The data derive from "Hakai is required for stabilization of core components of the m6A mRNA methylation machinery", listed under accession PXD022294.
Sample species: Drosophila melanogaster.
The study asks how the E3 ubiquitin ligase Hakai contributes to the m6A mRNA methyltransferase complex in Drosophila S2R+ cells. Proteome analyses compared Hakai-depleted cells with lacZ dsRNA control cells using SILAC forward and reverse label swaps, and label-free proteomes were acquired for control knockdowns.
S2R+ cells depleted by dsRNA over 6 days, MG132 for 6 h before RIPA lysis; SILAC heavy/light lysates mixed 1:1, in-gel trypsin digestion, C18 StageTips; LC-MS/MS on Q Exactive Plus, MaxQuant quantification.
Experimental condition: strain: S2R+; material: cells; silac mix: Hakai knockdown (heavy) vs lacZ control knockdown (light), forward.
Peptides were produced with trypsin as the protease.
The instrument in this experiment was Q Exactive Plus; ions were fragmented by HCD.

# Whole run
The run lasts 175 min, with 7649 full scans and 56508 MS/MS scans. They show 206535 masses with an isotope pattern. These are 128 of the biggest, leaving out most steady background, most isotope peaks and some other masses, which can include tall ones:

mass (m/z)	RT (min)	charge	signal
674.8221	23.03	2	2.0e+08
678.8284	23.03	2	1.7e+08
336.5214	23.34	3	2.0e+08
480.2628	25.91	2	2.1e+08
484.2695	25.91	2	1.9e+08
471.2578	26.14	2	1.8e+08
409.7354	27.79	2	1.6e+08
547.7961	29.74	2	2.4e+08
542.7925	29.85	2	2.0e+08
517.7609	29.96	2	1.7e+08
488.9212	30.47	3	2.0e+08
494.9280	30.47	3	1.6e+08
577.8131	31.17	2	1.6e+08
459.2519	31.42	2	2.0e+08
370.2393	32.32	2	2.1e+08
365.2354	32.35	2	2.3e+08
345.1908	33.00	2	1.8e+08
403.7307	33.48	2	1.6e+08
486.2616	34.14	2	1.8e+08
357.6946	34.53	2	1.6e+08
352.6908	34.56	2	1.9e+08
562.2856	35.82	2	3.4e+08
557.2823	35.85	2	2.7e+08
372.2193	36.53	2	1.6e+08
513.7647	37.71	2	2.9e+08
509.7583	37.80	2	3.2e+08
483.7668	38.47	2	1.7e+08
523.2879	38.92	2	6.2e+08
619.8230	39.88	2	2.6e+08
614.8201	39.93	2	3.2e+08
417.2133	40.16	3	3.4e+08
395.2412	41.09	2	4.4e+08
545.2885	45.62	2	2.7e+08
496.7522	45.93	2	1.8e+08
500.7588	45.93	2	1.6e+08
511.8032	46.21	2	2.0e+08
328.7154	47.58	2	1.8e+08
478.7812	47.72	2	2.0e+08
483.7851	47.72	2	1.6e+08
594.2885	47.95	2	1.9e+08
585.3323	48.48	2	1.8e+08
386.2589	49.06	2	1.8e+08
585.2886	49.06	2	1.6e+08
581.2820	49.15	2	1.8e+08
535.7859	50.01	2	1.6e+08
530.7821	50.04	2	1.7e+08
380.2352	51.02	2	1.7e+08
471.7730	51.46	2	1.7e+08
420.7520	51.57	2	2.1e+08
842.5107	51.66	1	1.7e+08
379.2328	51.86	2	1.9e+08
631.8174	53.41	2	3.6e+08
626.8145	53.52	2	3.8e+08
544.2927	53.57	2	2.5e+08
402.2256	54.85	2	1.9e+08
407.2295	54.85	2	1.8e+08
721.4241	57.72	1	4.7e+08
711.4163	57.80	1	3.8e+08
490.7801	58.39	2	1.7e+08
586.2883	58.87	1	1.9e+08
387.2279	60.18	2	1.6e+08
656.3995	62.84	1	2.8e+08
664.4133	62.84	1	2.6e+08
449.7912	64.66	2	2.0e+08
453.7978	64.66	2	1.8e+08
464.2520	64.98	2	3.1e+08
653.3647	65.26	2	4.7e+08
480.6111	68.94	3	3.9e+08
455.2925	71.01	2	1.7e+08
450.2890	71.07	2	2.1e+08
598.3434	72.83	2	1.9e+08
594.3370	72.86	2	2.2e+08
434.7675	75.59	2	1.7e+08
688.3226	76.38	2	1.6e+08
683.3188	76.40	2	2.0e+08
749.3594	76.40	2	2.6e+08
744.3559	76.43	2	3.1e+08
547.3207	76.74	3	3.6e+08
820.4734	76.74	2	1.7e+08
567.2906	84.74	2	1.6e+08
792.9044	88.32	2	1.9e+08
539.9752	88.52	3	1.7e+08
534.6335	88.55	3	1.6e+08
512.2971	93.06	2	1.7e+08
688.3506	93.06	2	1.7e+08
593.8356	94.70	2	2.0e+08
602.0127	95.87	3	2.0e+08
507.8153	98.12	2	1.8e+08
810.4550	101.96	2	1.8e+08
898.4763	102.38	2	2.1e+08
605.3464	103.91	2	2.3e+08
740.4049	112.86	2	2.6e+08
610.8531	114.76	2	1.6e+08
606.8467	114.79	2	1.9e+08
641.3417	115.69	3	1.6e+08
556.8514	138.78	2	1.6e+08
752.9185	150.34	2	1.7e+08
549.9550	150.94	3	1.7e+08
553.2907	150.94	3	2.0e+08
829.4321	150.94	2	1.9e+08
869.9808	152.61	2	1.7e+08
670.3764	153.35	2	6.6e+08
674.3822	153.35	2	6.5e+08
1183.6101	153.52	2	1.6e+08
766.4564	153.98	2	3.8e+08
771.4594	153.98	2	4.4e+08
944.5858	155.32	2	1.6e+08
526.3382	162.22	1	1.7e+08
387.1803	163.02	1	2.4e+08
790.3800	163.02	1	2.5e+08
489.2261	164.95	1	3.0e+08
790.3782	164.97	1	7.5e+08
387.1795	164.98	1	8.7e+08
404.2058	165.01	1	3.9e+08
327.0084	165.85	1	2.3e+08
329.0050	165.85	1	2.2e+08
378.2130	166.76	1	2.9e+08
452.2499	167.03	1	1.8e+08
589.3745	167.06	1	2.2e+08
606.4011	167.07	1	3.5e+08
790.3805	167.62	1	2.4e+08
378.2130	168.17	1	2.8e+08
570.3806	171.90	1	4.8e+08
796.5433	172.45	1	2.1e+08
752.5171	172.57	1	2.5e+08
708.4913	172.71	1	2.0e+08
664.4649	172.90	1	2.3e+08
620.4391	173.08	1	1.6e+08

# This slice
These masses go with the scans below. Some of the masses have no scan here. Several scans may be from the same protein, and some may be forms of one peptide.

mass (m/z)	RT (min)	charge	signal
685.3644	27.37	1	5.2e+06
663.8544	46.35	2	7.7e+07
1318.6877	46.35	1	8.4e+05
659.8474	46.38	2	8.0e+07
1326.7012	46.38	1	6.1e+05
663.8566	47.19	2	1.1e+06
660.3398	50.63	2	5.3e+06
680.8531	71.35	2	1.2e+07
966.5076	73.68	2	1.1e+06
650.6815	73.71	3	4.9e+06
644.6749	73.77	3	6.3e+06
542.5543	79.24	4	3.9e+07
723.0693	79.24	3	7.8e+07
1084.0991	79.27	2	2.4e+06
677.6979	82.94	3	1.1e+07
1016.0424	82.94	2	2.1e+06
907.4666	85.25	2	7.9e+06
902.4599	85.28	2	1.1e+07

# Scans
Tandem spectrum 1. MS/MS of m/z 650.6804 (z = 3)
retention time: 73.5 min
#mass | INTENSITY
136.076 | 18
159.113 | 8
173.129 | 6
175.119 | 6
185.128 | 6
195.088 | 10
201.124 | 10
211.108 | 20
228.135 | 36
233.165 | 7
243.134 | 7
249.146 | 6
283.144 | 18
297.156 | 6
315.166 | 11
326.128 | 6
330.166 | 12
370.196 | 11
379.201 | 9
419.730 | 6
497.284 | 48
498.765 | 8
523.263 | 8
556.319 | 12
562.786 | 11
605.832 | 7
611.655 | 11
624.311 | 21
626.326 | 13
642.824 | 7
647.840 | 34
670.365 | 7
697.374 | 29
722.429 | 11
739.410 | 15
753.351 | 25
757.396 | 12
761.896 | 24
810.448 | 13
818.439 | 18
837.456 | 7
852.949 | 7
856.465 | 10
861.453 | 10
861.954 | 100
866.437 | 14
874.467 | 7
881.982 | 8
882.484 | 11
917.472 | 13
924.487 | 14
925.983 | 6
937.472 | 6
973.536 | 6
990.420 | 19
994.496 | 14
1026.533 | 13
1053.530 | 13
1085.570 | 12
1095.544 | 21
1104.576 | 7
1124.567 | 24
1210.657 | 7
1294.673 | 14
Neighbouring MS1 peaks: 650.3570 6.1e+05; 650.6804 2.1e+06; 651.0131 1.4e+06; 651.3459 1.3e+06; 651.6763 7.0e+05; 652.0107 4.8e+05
Peak assignments: 722.429 (y7), 837.456 (y8), 924.487 (y9), 1053.530 (y10), 1124.567 (y11), 562.786 (y11^2+), 1294.673 (y13), 647.840 (y13^2+), 697.374 (y14^2+), 761.896 (y15^2+), 818.439 (y16^2+), 861.954 (y17^2+), 925.983 (y18^2+), 228.135 (b2), 315.166 (b3), 852.949 (y17-H2O^2+), 917.472 (y18-NH3^2+), 211.108 (b2-NH3), 297.156 (b3-H2O), 173.129 (int. SL-CO), 185.128 (int. IA), 201.124 (int. SL), 243.134 (int. LE), 330.166 (int. SLE)
Interpretation: VQSLEVGIAESDASAATR[Label:13C(6)15N(4)]K[Label:13C(6)15N(2)] (prob. 0.99)
Protein: Dolichyl-diphosphooligosaccharide--protein glycosyltransferase subunit 2 (OstDelta, Q7K110)

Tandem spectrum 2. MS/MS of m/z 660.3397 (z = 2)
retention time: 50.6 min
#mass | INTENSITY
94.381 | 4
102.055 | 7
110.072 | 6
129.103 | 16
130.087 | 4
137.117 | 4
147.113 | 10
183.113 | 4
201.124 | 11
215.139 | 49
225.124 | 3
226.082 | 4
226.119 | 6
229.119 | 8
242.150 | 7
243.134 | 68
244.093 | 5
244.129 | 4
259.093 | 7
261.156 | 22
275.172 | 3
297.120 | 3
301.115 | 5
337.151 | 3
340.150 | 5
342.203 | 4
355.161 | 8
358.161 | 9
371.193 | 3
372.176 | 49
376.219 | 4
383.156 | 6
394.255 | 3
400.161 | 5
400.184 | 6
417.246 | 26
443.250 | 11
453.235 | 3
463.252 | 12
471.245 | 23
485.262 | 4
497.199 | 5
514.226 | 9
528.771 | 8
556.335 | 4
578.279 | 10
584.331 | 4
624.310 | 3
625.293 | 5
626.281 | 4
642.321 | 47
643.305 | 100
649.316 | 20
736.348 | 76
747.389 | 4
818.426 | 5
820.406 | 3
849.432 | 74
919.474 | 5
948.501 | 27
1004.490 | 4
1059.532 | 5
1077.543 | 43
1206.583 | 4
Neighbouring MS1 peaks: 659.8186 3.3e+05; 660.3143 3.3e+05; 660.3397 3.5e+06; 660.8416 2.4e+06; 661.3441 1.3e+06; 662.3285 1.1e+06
Peak assignments: 147.113 (y1), 275.172 (y2), 376.219 (y3), 463.252 (y4), 578.279 (y5), 649.316 (y6), 736.348 (y7), 849.432 (y8), 948.501 (y9), 1077.543 (y10), 1206.583 (y11), 243.134 (b2), 372.176 (b3), 471.245 (b4), 584.331 (b5), 129.103 (y1-H2O), 130.087 (y1-NH3), 1059.532 (y10-H2O), 225.124 (b2-H2O), 453.235 (b4-H2O), 215.139 (a2), 443.250 (a4), 556.335 (a5), 183.113 (int. LS-H2O), 201.124 (int. LS), 229.119 (int. EV), 259.093 (int. Q[Deamidated]E), 340.150 (int. Q[Deamidated]EV-H2O), 342.203 (int. EVL), 358.161 (int. Q[Deamidated]EV), 102.055 (imm. E)
Interpretation: LQ[Deamidated]EVLSADSTQK (prob. 0.99)
Protein: Dolichyl-diphosphooligosaccharide--protein glycosyltransferase subunit 2 (OstDelta, Q7K110)

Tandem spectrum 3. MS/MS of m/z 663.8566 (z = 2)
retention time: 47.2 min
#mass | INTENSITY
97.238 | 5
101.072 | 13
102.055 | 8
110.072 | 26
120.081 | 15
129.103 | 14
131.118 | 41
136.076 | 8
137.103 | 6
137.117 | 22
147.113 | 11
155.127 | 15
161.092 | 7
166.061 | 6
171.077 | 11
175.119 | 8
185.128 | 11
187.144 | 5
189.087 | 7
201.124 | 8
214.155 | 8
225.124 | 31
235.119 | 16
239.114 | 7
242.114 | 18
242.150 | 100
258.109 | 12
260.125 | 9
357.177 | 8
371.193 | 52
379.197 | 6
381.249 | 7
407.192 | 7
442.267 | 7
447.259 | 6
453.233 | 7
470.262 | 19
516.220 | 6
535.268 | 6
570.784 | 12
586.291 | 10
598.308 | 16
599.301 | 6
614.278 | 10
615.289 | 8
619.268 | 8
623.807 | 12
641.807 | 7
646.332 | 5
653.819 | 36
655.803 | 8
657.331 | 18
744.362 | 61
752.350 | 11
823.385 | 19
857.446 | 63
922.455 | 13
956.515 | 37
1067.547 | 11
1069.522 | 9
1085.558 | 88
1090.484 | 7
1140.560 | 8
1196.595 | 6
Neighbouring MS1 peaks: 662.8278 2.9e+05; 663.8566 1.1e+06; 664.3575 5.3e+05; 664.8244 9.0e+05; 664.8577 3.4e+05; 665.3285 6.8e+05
Peak assignments: 155.127 (y1), 586.291 (y5), 657.331 (y6), 744.362 (y7), 857.446 (y8), 956.515 (y9), 1085.558 (y10), 242.150 (b2), 371.193 (b3), 470.262 (b4), 137.117 (y1-H2O), 1067.547 (y10-H2O), 1196.595 (y11-NH3), 598.308 (y11-H2O^2+), 225.124 (b2-NH3), 453.233 (b4-NH3), 214.155 (a2), 442.267 (a4), 161.092 (int. ST-CO), 171.077 (int. ST-H2O), 189.087 (int. ST), 201.124 (int. LS), 258.109 (int. QE), 357.177 (int. QEV), 101.072 (imm. Q), 102.055 (imm. E)
Interpretation: LQEVLSADSTQK[Label:13C(6)15N(2)] (prob. 0.99)
Protein: Dolichyl-diphosphooligosaccharide--protein glycosyltransferase subunit 2 (OstDelta, Q7K110)

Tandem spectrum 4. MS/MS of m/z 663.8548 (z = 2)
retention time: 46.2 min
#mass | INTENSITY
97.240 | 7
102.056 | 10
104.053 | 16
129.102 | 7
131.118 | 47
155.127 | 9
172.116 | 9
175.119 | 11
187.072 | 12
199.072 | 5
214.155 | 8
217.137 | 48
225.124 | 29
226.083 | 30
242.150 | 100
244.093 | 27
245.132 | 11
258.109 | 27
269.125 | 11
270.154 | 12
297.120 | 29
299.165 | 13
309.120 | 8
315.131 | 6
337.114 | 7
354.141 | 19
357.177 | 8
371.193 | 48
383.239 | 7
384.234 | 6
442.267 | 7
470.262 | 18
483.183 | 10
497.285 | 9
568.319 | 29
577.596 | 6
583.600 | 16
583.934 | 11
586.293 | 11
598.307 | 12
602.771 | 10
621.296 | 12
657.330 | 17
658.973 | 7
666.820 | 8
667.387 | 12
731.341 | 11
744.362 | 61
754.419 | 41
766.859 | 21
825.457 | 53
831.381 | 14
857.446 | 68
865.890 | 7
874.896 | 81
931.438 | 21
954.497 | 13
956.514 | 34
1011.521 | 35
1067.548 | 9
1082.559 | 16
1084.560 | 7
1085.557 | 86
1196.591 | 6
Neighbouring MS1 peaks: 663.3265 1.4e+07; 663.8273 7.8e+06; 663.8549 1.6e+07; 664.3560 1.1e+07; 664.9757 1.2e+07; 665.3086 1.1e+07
The same precursor as scan 3. The peaks in common include scan 3's b4, y1, y5, y6, y7, y8, y9 and y10.
Peak assignments: 155.127 (y1), 384.234 (y3), 586.293 (y5), 657.330 (y6), 744.362 (y7), 857.446 (y8), 956.514 (y9), 1085.557 (y10), 242.150 (b2), 371.193 (b3), 470.262 (b4), 1067.548 (y10-H2O), 1196.591 (y11-NH3), 598.307 (y11-H2O^2+), 225.124 (b2-NH3), 214.155 (a2), 442.267 (a4), 357.177 (int. QEV), 102.056 (imm. E)
Interpretation: LQEVLSADSTQK[Label:13C(6)15N(2)] (prob. 0.99)
Protein: Dolichyl-diphosphooligosaccharide--protein glycosyltransferase subunit 2 (OstDelta, Q7K110)

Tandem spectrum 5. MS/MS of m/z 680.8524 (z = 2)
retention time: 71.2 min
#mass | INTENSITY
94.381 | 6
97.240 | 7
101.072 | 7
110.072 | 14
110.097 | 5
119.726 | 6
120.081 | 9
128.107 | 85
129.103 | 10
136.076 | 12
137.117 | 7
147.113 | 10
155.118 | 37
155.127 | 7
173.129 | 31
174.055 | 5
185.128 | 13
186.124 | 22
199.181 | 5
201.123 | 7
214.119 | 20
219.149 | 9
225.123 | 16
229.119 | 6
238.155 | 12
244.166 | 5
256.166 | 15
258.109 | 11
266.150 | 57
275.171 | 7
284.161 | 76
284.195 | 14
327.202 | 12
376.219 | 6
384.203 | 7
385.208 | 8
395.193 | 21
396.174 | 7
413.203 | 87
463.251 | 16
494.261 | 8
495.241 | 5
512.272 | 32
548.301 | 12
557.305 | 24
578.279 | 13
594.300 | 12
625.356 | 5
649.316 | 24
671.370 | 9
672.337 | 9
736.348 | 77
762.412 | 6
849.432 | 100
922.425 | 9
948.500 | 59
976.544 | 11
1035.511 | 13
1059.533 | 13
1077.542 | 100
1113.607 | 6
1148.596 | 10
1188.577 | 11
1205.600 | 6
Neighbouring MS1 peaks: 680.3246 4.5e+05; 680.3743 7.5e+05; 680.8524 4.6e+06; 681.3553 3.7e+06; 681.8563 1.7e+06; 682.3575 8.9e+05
Compared with scan 2, this peptide measures about 41.03 Da heavier. The peaks in common include that scan's y3, y4, y5, y6, y7, y8, y9 and y10. Shifted by that mass: that scan's b2 to 284.161, b3 to 413.203, b4 to 512.272, b5 to 625.356.
Peak assignments: 147.113 (y1), 275.171 (y2), 376.219 (y3), 463.251 (y4), 578.279 (y5), 649.316 (y6), 736.348 (y7), 849.432 (y8), 948.500 (y9), 1077.542 (y10), 1205.600 (y11), 284.161 (b2), 413.203 (b3), 512.272 (b4), 625.356 (b5), 129.103 (y1-H2O), 1059.533 (y10-H2O), 1188.577 (y11-NH3), 594.300 (y11-H2O^2+), 266.150 (b2-H2O), 395.193 (b3-H2O), 396.174 (b3-NH3), 494.261 (b4-H2O), 495.241 (b4-NH3), 128.107 (a1), 256.166 (a2), 385.208 (a3), 672.337 (precursor-NH3^2+), 173.129 (int. LS-CO), 201.123 (int. LS), 229.119 (int. EV), 258.109 (int. QE), 101.072 (imm. Q)
Interpretation: [Acetyl]-LQEVLSADSTQK (prob. 0.65)
Protein: Dolichyl-diphosphooligosaccharide--protein glycosyltransferase subunit 2 (OstDelta, Q7K110), if the peptide is right

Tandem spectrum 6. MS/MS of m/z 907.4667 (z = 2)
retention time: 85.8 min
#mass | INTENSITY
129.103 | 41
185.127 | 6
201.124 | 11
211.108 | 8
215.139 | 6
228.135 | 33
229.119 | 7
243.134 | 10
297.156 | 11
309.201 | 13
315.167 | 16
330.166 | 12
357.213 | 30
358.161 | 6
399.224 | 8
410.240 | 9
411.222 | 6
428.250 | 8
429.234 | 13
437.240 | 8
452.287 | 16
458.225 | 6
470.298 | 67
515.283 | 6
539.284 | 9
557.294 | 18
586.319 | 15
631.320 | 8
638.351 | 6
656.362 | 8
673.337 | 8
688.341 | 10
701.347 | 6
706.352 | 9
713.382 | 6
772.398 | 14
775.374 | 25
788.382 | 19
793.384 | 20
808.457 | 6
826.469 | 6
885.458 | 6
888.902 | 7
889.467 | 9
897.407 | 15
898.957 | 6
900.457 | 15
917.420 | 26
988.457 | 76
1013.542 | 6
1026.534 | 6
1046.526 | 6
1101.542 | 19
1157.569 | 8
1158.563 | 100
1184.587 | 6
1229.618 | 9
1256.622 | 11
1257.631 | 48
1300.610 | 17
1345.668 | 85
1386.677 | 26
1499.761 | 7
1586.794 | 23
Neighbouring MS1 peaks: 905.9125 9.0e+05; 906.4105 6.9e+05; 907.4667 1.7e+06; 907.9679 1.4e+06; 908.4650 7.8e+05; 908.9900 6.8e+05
Compared with scan 1, the neutral mass is about 136.10 Da lighter. Shared peaks include scan 1's b2 and b3. Moved by the same mass: that scan's y7 to 586.319 (y6 here), y8 to 701.347 (y7 here), y9 to 788.382 (y8 here), y10 to 917.420 (y9 here), y11 to 988.457 (y10 here).
Peak assignments: 185.127 (y1), 357.213 (y3), 515.283 (y5), 586.319 (y6), 701.347 (y7), 788.382 (y8), 917.420 (y9), 988.457 (y10), 1101.542 (y11), 1158.563 (y12), 1257.631 (y13), 1499.761 (y15), 1586.794 (y16), 228.135 (b2), 315.167 (b3), 428.250 (b4), 557.294 (b5), 656.362 (b6), 713.382 (b7), 826.469 (b8), 1386.677 (b14), 211.108 (b2-NH3), 297.156 (b3-H2O), 410.240 (b4-H2O), 411.222 (b4-NH3), 539.284 (b5-H2O), 638.351 (b6-H2O), 808.457 (b8-H2O), 898.957 (precursor-NH3^2+), 201.124 (int. SL), 215.139 (int. LE-CO), 229.119 (int. EV), 243.134 (int. LE), 330.166 (int. SLE), 399.224 (int. LEVG), 429.234 (int. SLEV), 458.225 (int. QSLE)
Interpretation: VQSLEVGIAESDASAATR[Label:13C(6)15N(4)] (prob. 0.99)
Protein: Dolichyl-diphosphooligosaccharide--protein glycosyltransferase subunit 2 (OstDelta, Q7K110)

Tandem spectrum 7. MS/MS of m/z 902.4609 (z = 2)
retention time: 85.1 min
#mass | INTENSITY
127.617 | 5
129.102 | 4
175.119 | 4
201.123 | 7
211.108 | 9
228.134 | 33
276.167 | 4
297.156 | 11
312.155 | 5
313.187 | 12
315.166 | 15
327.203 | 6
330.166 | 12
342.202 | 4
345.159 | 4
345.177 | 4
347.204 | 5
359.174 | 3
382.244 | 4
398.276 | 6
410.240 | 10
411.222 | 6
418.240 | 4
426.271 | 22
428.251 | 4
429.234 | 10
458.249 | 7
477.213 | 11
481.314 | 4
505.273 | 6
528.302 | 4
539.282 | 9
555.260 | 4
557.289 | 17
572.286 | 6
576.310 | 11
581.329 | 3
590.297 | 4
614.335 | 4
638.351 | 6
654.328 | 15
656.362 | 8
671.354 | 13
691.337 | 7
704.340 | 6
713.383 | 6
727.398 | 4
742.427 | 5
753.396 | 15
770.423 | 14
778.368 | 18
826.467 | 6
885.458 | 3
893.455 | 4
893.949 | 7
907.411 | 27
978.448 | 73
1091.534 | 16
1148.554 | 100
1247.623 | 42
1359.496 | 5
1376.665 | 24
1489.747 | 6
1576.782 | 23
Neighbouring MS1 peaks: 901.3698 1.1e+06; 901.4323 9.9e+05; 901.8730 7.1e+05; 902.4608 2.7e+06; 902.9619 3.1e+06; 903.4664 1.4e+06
Relative to scan 6, this peptide measures about 10.01 Da lighter. Shared peaks include that scan's b2, b3, b4, b5, b6, b7 and b8. Moved by the same mass: that scan's y1 to 175.119, y3 to 347.204, y5 to 505.273, y6 to 576.310, y7 to 691.337.
Peak assignments: 175.119 (y1), 276.167 (y2), 347.204 (y3), 418.240 (y4), 505.273 (y5), 576.310 (y6), 691.337 (y7), 778.368 (y8), 907.411 (y9), 978.448 (y10), 1091.534 (y11), 1148.554 (y12), 1247.623 (y13), 1376.665 (y14), 1489.747 (y15), 1576.782 (y16), 228.134 (b2), 315.166 (b3), 428.251 (b4), 557.289 (b5), 656.362 (b6), 713.383 (b7), 826.467 (b8), 211.108 (b2-NH3), 297.156 (b3-H2O), 410.240 (b4-H2O), 411.222 (b4-NH3), 539.282 (b5-H2O), 638.351 (b6-H2O), 893.455 (precursor-H2O^2+), 893.949 (precursor-NH3^2+), 201.123 (int. SL), 312.155 (int. SLE-H2O), 330.166 (int. SLE), 342.202 (int. LEV), 429.234 (int. SLEV)
Interpretation: VQSLEVGIAESDASAATR (prob. 0.99)
Protein: Dolichyl-diphosphooligosaccharide--protein glycosyltransferase subunit 2 (OstDelta, Q7K110)

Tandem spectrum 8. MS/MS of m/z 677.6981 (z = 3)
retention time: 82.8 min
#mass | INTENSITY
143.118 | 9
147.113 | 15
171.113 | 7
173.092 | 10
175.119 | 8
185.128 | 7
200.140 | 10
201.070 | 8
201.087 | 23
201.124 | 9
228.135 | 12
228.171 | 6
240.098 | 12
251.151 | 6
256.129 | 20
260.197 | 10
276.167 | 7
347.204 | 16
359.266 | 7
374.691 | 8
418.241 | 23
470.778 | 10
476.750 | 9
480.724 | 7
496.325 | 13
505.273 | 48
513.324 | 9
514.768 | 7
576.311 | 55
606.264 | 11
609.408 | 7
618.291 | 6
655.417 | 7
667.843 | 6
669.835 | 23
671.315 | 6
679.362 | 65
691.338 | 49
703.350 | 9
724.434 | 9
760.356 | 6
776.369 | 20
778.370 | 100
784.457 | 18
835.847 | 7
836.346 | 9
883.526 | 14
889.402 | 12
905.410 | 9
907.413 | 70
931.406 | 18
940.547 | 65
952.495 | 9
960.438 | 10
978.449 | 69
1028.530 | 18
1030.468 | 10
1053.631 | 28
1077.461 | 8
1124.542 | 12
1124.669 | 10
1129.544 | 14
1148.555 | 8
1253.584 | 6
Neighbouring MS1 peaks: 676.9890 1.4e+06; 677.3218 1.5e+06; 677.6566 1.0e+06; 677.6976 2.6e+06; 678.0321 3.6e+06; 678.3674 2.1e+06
Compared with scan 7, this peptide measures about 227.17 Da heavier. Recurring here: scan 7's y4, y5, y6, y7, y8, y9, y10 and y12. Moved by the same mass: scan 7's b4 to 655.417 (b6 here), b5 to 784.457 (b7 here), b6 to 883.526 (b8 here), b7 to 940.547 (b9 here), b8 to 1053.631 (b10 here).
Peak assignments: 175.119 (y1), 276.167 (y2), 347.204 (y3), 418.241 (y4), 505.273 (y5), 576.311 (y6), 691.338 (y7), 778.370 (y8), 907.413 (y9), 978.449 (y10), 1148.555 (y12), 228.171 (b2), 655.417 (b6), 784.457 (b7), 883.526 (b8), 940.547 (b9), 470.778 (b9^2+), 1053.631 (b10), 1124.669 (b11), 760.356 (y8-H2O), 889.402 (y9-H2O), 960.438 (y10-H2O), 480.724 (y10-H2O^2+), 143.118 (int. GI-CO), 171.113 (int. GI), 173.092 (int. AT), 185.128 (int. IA), 200.140 (int. VQ-CO), 201.087 (int. AE), 201.124 (int. SL), 228.135 (int. VQ)
Interpretation: VKVQSLEVGIAESDASAATR (prob. 0.99)
Protein: Dolichyl-diphosphooligosaccharide--protein glycosyltransferase subunit 2 (OstDelta, Q7K110)

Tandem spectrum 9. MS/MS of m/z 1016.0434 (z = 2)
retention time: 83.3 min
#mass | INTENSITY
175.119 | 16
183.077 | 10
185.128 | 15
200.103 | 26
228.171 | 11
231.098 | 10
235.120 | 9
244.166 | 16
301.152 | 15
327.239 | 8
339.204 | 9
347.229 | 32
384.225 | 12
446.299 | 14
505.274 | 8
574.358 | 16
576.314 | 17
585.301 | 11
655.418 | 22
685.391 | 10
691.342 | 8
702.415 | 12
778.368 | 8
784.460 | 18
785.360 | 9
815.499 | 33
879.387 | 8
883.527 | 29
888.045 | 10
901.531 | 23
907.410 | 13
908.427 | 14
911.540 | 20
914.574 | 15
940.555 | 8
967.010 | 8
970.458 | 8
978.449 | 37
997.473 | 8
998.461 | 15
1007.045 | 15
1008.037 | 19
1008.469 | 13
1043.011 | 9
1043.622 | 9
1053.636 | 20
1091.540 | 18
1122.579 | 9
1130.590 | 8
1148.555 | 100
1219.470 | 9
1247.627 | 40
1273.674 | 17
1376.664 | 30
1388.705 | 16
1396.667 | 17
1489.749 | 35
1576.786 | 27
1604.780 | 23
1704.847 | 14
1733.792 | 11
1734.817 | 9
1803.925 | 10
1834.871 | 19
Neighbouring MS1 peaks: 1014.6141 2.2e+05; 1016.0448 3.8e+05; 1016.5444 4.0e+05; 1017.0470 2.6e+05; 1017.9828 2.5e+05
Same neutral mass as scan 8, in a different charge state. Recurring here: that scan's y1, y5, y6, y7, y8, y9, y10 and y12.
Peak assignments: 175.119 (y1), 505.274 (y5), 576.314 (y6), 691.342 (y7), 778.368 (y8), 907.410 (y9), 978.449 (y10), 1091.540 (y11), 1148.555 (y12), 1247.627 (y13), 1376.664 (y14), 1489.749 (y15), 1576.786 (y16), 1704.847 (y17), 1803.925 (y18), 228.171 (b2), 327.239 (b3), 655.418 (b6), 784.460 (b7), 883.527 (b8), 940.555 (b9), 1053.636 (b10), 1007.045 (precursor-H2O^2+), 185.128 (int. IA), 301.152 (int. ASAA)
Interpretation: VKVQSLEVGIAESDASAATR (prob. 0.99)
Protein: Dolichyl-diphosphooligosaccharide--protein glycosyltransferase subunit 2 (OstDelta, Q7K110)

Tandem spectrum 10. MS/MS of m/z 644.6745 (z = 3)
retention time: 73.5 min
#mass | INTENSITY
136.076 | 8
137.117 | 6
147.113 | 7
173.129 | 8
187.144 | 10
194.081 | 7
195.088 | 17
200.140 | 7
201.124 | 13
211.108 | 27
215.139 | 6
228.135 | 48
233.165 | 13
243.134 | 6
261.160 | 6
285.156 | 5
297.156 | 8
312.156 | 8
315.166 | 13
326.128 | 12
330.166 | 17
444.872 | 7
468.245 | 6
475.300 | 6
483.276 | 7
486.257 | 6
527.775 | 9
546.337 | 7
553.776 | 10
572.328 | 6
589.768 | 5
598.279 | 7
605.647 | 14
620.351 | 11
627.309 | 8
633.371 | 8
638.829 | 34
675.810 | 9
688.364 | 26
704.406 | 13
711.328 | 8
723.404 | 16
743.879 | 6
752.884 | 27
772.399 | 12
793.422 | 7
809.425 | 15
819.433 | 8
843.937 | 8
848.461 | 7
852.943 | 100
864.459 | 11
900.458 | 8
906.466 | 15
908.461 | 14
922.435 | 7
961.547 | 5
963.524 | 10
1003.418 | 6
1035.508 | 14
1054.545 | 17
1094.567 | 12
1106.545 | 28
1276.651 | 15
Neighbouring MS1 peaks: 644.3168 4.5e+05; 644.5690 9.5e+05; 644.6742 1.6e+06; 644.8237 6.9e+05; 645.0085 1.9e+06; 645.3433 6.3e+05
Compared with scan 7, this peptide measures about 128.09 Da heavier. Recurring here: that scan's b2 and b3. Moved by the same mass: scan 7's y3 to 475.300 (y4 here), y4 to 546.337 (y5 here), y5 to 633.371 (y6 here), y6 to 704.406 (y7 here), y7 to 819.433 (y8 here).
Peak assignments: 147.113 (y1), 475.300 (y4), 546.337 (y5), 633.371 (y6), 704.406 (y7), 819.433 (y8), 906.466 (y9), 1035.508 (y10), 1106.545 (y11), 553.776 (y11^2+), 1276.651 (y13), 638.829 (y13^2+), 688.364 (y14^2+), 752.884 (y15^2+), 809.425 (y16^2+), 852.943 (y17^2+), 228.135 (b2), 315.166 (b3), 743.879 (y15-H2O^2+), 843.937 (y17-H2O^2+), 908.461 (y18-NH3^2+), 211.108 (b2-NH3), 297.156 (b3-H2O), 200.140 (a2), 173.129 (int. SL-CO), 201.124 (int. SL), 215.139 (int. LE-CO), 243.134 (int. LE), 312.156 (int. SLE-H2O), 330.166 (int. SLE)
Interpretation: VQSLEVGIAESDASAATRK (prob. 0.99)
Protein: Dolichyl-diphosphooligosaccharide--protein glycosyltransferase subunit 2 (OstDelta, Q7K110)

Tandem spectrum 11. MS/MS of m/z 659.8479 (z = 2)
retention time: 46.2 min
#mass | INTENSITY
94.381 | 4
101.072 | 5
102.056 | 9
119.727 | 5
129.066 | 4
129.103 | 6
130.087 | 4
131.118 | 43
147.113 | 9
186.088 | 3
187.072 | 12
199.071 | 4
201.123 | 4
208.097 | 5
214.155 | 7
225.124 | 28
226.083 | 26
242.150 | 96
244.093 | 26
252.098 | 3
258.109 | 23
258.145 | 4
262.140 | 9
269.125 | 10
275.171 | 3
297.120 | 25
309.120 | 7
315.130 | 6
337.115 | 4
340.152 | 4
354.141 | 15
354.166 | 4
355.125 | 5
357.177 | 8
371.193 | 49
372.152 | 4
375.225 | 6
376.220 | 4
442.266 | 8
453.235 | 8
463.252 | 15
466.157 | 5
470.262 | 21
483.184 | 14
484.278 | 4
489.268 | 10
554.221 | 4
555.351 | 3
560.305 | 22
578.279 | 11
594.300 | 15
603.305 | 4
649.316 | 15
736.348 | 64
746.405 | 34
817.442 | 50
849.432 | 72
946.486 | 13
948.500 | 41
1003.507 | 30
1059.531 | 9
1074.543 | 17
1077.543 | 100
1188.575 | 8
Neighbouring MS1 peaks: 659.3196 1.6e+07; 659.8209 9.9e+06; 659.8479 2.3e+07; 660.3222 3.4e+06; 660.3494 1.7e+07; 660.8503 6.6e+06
Compared with scan 2, this peptide measures about 0.98 Da lighter. Recurring here: that scan's y3, y4, y5, y6, y7, y8, y9 and y10. Moved by the same mass: scan 2's b2 to 242.150, b3 to 371.193, b4 to 470.262.
Peak assignments: 147.113 (y1), 275.171 (y2), 376.220 (y3), 463.252 (y4), 578.279 (y5), 649.316 (y6), 736.348 (y7), 849.432 (y8), 948.500 (y9), 1077.543 (y10), 603.305 (y11^2+), 242.150 (b2), 371.193 (b3), 470.262 (b4), 129.103 (y1-H2O), 130.087 (y1-NH3), 258.145 (y2-NH3), 1059.531 (y10-H2O), 1188.575 (y11-NH3), 594.300 (y11-H2O^2+), 225.124 (b2-NH3), 354.166 (b3-NH3), 453.235 (b4-NH3), 214.155 (a2), 442.266 (a4), 187.072 (int. AD), 201.123 (int. LS), 258.109 (int. QE), 357.177 (int. QEV), 101.072 (imm. Q), 102.056 (imm. E)
Interpretation: LQEVLSADSTQK (prob. 0.99)
Protein: Dolichyl-diphosphooligosaccharide--protein glycosyltransferase subunit 2 (OstDelta, Q7K110)
Further peaks fit a co-eluting peptide: ENAGEASVANLDK [z=2] - 244.093 (b2), 262.140 (y2), 315.130 (b3), 372.152 (b4), 375.225 (y3), 489.268 (y4), 560.305 (y5), 746.405 (y7), 817.442 (y8), 946.486 (y9), 1003.507 (y10), 1074.543 (y11)

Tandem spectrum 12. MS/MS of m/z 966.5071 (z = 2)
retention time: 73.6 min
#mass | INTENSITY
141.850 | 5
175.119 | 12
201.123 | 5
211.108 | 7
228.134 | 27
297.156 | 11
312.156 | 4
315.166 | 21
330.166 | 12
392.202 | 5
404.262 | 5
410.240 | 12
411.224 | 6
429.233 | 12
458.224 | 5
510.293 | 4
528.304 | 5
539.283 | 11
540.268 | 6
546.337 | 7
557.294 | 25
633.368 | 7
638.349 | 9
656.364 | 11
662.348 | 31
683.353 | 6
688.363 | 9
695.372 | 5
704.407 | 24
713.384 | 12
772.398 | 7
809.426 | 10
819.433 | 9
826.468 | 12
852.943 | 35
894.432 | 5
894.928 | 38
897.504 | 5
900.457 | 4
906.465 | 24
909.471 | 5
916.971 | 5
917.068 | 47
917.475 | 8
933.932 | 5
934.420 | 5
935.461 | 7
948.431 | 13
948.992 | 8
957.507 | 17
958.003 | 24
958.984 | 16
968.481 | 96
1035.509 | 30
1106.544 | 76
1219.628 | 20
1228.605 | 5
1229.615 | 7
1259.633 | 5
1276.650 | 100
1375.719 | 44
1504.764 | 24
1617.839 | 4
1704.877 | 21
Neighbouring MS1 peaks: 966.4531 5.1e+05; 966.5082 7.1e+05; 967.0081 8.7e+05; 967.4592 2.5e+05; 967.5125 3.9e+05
The same neutral mass as scan 10, in a different charge state and at about the same time. The peaks in common include that scan's y8, y9, y10, y11, y13, y14^2+, y16^2+ and y17^2+.
Peak assignments: 404.262 (y3), 546.337 (y5), 633.368 (y6), 704.407 (y7), 819.433 (y8), 906.465 (y9), 1035.509 (y10), 1106.544 (y11), 1219.628 (y12), 1276.650 (y13), 1375.719 (y14), 688.363 (y14^2+), 1504.764 (y15), 1617.839 (y16), 809.426 (y16^2+), 1704.877 (y17), 852.943 (y17^2+), 916.971 (y18^2+), 228.134 (b2), 315.166 (b3), 557.294 (b5), 656.364 (b6), 713.384 (b7), 826.468 (b8), 897.504 (b9), 1228.605 (b12), 1259.633 (y13-NH3), 211.108 (b2-NH3), 297.156 (b3-H2O), 410.240 (b4-H2O), 411.224 (b4-NH3), 539.283 (b5-H2O), 540.268 (b5-NH3), 638.349 (b6-H2O), 695.372 (b7-H2O), 957.507 (precursor-H2O^2+), 201.123 (int. SL), 312.156 (int. SLE-H2O), 330.166 (int. SLE), 429.233 (int. SLEV), 458.224 (int. QSLE), 917.475 (y18^2+ isotope), 958.003 (precursor-H2O^2+ isotope)
Interpretation: VQSLEVGIAESDASAATRK (prob. 0.99)
Protein: Dolichyl-diphosphooligosaccharide--protein glycosyltransferase subunit 2 (OstDelta, Q7K110)

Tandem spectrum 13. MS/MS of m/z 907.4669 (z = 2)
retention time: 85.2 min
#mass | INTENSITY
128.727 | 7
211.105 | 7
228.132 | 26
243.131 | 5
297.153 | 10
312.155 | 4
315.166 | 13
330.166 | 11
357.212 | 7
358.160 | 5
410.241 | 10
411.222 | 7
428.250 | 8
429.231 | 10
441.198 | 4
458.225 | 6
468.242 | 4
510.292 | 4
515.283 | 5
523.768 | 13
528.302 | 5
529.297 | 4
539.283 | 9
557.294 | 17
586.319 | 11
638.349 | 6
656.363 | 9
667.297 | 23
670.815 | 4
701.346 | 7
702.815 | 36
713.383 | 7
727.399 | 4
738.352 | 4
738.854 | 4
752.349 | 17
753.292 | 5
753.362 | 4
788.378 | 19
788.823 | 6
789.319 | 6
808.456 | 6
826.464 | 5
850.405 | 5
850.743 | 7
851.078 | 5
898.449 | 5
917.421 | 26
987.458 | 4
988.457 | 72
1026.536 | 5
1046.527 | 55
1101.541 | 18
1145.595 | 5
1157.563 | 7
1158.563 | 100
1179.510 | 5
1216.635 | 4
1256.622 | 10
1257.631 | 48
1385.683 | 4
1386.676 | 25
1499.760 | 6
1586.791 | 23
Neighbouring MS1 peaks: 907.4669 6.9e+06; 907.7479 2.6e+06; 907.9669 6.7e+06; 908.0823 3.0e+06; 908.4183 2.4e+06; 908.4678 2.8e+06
Same precursor as scan 6. Recurring here: scan 6's y8, y9, y10, y11, y12, y13, y15 and y16.
Peak assignments: 357.212 (y3), 515.283 (y5), 586.319 (y6), 701.346 (y7), 788.378 (y8), 917.421 (y9), 988.457 (y10), 1101.541 (y11), 1158.563 (y12), 1257.631 (y13), 1499.760 (y15), 1586.791 (y16), 228.132 (b2), 315.166 (b3), 428.250 (b4), 557.294 (b5), 656.363 (b6), 713.383 (b7), 826.464 (b8), 1386.676 (b14), 211.105 (b2-NH3), 297.153 (b3-H2O), 410.241 (b4-H2O), 411.222 (b4-NH3), 539.283 (b5-H2O), 638.349 (b6-H2O), 808.456 (b8-H2O), 529.297 (a5), 898.449 (precursor-H2O^2+), 312.155 (int. SLE-H2O), 330.166 (int. SLE), 458.225 (int. QSLE)
Interpretation: VQSLEVGIAESDASAATR[Label:13C(6)15N(4)] (prob. 0.99)
Protein: Dolichyl-diphosphooligosaccharide--protein glycosyltransferase subunit 2 (OstDelta, Q7K110)

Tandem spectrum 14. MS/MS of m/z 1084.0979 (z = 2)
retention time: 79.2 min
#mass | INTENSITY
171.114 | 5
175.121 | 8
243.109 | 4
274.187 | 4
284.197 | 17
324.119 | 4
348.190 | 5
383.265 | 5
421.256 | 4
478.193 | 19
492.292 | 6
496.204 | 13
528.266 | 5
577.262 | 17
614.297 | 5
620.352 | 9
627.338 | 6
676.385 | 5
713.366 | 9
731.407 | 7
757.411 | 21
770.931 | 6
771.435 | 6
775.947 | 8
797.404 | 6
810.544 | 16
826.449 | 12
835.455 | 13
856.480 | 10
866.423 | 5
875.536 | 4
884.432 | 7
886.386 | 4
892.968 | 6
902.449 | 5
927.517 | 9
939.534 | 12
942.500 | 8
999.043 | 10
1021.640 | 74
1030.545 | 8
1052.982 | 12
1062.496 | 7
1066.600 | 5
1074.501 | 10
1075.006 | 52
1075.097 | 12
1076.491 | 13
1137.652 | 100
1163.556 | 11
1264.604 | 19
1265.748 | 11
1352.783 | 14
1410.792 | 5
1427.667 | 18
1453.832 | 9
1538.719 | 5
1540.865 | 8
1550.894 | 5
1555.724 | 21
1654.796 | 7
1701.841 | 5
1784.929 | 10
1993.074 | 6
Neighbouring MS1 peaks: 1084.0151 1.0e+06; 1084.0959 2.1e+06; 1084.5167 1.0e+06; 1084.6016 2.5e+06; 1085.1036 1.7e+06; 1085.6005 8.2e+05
Peak assignments: 175.121 (y1), 274.187 (y2), 421.256 (y3), 492.292 (y4), 620.352 (y5), 757.411 (y6), 856.480 (y7), 927.517 (y8), 1137.652 (y10), 1265.748 (y11), 1352.783 (y12), 1453.832 (y13), 1540.865 (y14), 770.931 (y14^2+), 835.455 (y15^2+), 1784.929 (y16), 892.968 (y16^2+), 942.500 (y17^2+), 999.043 (y18^2+), 171.114 (b2), 284.197 (b3), 383.265 (b4), 627.338 (b6), 902.449 (b9), 1030.545 (b10), 1410.792 (b14), 1993.074 (b19), 826.449 (y15-H2O^2+), 797.404 (b8-H2O), 884.432 (b9-H2O), 1075.097 (precursor-H2O^2+), 771.435 (y14^2+ isotope)
Interpretation: AVLVDESTSKPLAVHQAFVR (prob. 0.99)
Protein: Dolichyl-diphosphooligosaccharide--protein glycosyltransferase subunit 2 (OstDelta, Q7K110)

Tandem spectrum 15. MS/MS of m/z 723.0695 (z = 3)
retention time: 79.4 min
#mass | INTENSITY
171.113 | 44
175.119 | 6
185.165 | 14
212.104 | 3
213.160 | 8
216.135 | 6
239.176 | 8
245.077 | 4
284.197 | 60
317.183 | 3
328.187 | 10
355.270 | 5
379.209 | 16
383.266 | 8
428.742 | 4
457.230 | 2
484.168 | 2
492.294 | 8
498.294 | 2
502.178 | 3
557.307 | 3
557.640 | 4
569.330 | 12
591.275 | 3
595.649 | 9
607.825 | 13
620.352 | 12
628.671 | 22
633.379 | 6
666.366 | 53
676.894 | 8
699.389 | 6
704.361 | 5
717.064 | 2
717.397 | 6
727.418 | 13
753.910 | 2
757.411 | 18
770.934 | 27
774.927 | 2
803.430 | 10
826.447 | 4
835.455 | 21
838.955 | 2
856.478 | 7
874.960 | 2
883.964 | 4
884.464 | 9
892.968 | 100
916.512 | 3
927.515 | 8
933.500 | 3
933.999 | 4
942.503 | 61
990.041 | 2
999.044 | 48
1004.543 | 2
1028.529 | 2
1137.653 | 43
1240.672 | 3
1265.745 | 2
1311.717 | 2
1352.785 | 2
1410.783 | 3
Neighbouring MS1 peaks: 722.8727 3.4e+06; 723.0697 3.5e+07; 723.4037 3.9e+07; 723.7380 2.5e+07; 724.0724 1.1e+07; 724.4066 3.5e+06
The same neutral mass as scan 14, in a different charge state and at about the same time. Shared peaks include scan 14's y10, y11, y12, y14^2+, y15^2+, y16^2+, y17^2+ and y18^2+.
Peak assignments: 175.119 (y1), 492.294 (y4), 620.352 (y5), 757.411 (y6), 379.209 (y6^2+), 856.478 (y7), 428.742 (y7^2+), 927.515 (y8), 1137.653 (y10), 569.330 (y10^2+), 1265.745 (y11), 633.379 (y11^2+), 1352.785 (y12), 676.894 (y12^2+), 727.418 (y13^2+), 770.934 (y14^2+), 835.455 (y15^2+), 892.968 (y16^2+), 942.503 (y17^2+), 628.671 (y17^3+), 999.044 (y18^2+), 666.366 (y18^3+), 699.389 (y19^3+), 171.113 (b2), 284.197 (b3), 383.266 (b4), 498.294 (b5), 1240.672 (b12), 1311.717 (b13), 1410.783 (b14), 826.447 (y15-H2O^2+), 883.964 (y16-H2O^2+), 884.464 (y16-NH3^2+), 933.500 (y17-H2O^2+), 990.041 (y18-H2O^2+), 355.270 (a4), 717.064 (precursor-H2O^3+), 717.397 (precursor-NH3^3+), 185.165 (int. VL-CO), 213.160 (int. VL), 216.135 (int. SK), 245.077 (int. DE), 317.183 (int. TSK), 328.187 (int. LVD), 457.230 (int. LVDE), 933.999 (y17-H2O^2+ isotope)
Interpretation: AVLVDESTSKPLAVHQAFVR (prob. 0.99)
Protein: Dolichyl-diphosphooligosaccharide--protein glycosyltransferase subunit 2 (OstDelta, Q7K110)

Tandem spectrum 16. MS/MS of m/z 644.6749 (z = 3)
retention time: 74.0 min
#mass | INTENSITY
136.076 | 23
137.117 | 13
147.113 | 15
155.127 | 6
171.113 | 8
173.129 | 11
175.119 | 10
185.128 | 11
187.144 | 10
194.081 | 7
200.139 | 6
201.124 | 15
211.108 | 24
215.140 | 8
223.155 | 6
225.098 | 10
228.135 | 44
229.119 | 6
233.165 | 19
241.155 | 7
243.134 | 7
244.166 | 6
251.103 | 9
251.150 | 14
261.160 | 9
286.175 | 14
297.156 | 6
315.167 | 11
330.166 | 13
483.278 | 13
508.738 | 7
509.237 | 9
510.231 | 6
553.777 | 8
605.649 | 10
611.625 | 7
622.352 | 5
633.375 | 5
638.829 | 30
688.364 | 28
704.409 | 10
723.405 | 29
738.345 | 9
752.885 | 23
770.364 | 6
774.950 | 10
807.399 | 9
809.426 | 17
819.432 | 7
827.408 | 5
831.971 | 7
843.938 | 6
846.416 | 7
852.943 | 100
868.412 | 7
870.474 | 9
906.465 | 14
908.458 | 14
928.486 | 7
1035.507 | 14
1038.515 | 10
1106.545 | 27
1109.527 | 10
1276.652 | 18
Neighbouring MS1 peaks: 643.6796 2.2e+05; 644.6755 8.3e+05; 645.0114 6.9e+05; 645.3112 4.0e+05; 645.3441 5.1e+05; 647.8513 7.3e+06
Same precursor as scan 10 and at about the same time. Shared peaks include scan 10's y11, y11^2+, y13, y13^2+, y14^2+, y15^2+, y16^2+ and y17^2+.
Peak assignments: 147.113 (y1), 633.375 (y6), 704.409 (y7), 819.432 (y8), 906.465 (y9), 1035.507 (y10), 1106.545 (y11), 553.777 (y11^2+), 1276.652 (y13), 638.829 (y13^2+), 688.364 (y14^2+), 752.885 (y15^2+), 809.426 (y16^2+), 852.943 (y17^2+), 228.135 (b2), 315.167 (b3), 843.938 (y17-H2O^2+), 908.458 (y18-NH3^2+), 211.108 (b2-NH3), 297.156 (b3-H2O), 200.139 (a2), 171.113 (int. GI), 173.129 (int. SL-CO), 185.128 (int. IA), 201.124 (int. SL), 215.140 (int. LE-CO), 229.119 (int. EV), 243.134 (int. LE), 330.166 (int. SLE)
Interpretation: VQSLEVGIAESDASAATRK (prob. 0.99)
Protein: Dolichyl-diphosphooligosaccharide--protein glycosyltransferase subunit 2 (OstDelta, Q7K110)

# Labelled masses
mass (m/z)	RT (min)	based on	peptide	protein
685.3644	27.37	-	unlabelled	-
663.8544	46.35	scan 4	LQEVLSADSTQK[Label:13C(6)15N(2)]	OstDelta
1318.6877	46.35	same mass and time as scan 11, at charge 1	LQEVLSADSTQK	OstDelta
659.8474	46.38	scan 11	LQEVLSADSTQK	OstDelta
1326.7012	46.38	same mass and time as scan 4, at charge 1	LQEVLSADSTQK[Label:13C(6)15N(2)]	OstDelta
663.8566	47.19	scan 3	LQEVLSADSTQK[Label:13C(6)15N(2)]	OstDelta
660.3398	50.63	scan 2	LQ[Deamidated]EVLSADSTQK	OstDelta
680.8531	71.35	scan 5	[Acetyl]-LQEVLSADSTQK (uncertain)	OstDelta, if the peptide is right
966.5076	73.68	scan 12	VQSLEVGIAESDASAATRK	OstDelta
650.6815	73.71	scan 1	VQSLEVGIAESDASAATR[Label:13C(6)15N(4)]K[Label:13C(6)15N(2)]	OstDelta
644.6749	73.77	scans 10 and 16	VQSLEVGIAESDASAATRK	OstDelta
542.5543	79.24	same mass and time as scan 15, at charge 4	AVLVDESTSKPLAVHQAFVR	OstDelta
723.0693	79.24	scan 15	AVLVDESTSKPLAVHQAFVR	OstDelta
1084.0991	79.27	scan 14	AVLVDESTSKPLAVHQAFVR	OstDelta
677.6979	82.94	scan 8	VKVQSLEVGIAESDASAATR	OstDelta
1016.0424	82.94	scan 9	VKVQSLEVGIAESDASAATR	OstDelta
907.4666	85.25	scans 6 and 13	VQSLEVGIAESDASAATR[Label:13C(6)15N(4)]	OstDelta
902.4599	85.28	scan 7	VQSLEVGIAESDASAATR	OstDelta

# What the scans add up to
- Scans 1, 2, 3, 4, 6, 7, 8, 9, 10, 11, 12, 13, 14, 15 and 16: 5 peptides of Dolichyl-diphosphooligosaccharide--protein glycosyltransferase subunit 2 (OstDelta, Q7K110). These scans cover residues 375-395, 404-415 and 420-439 of its 634 residues. Scan 5 may belong here too.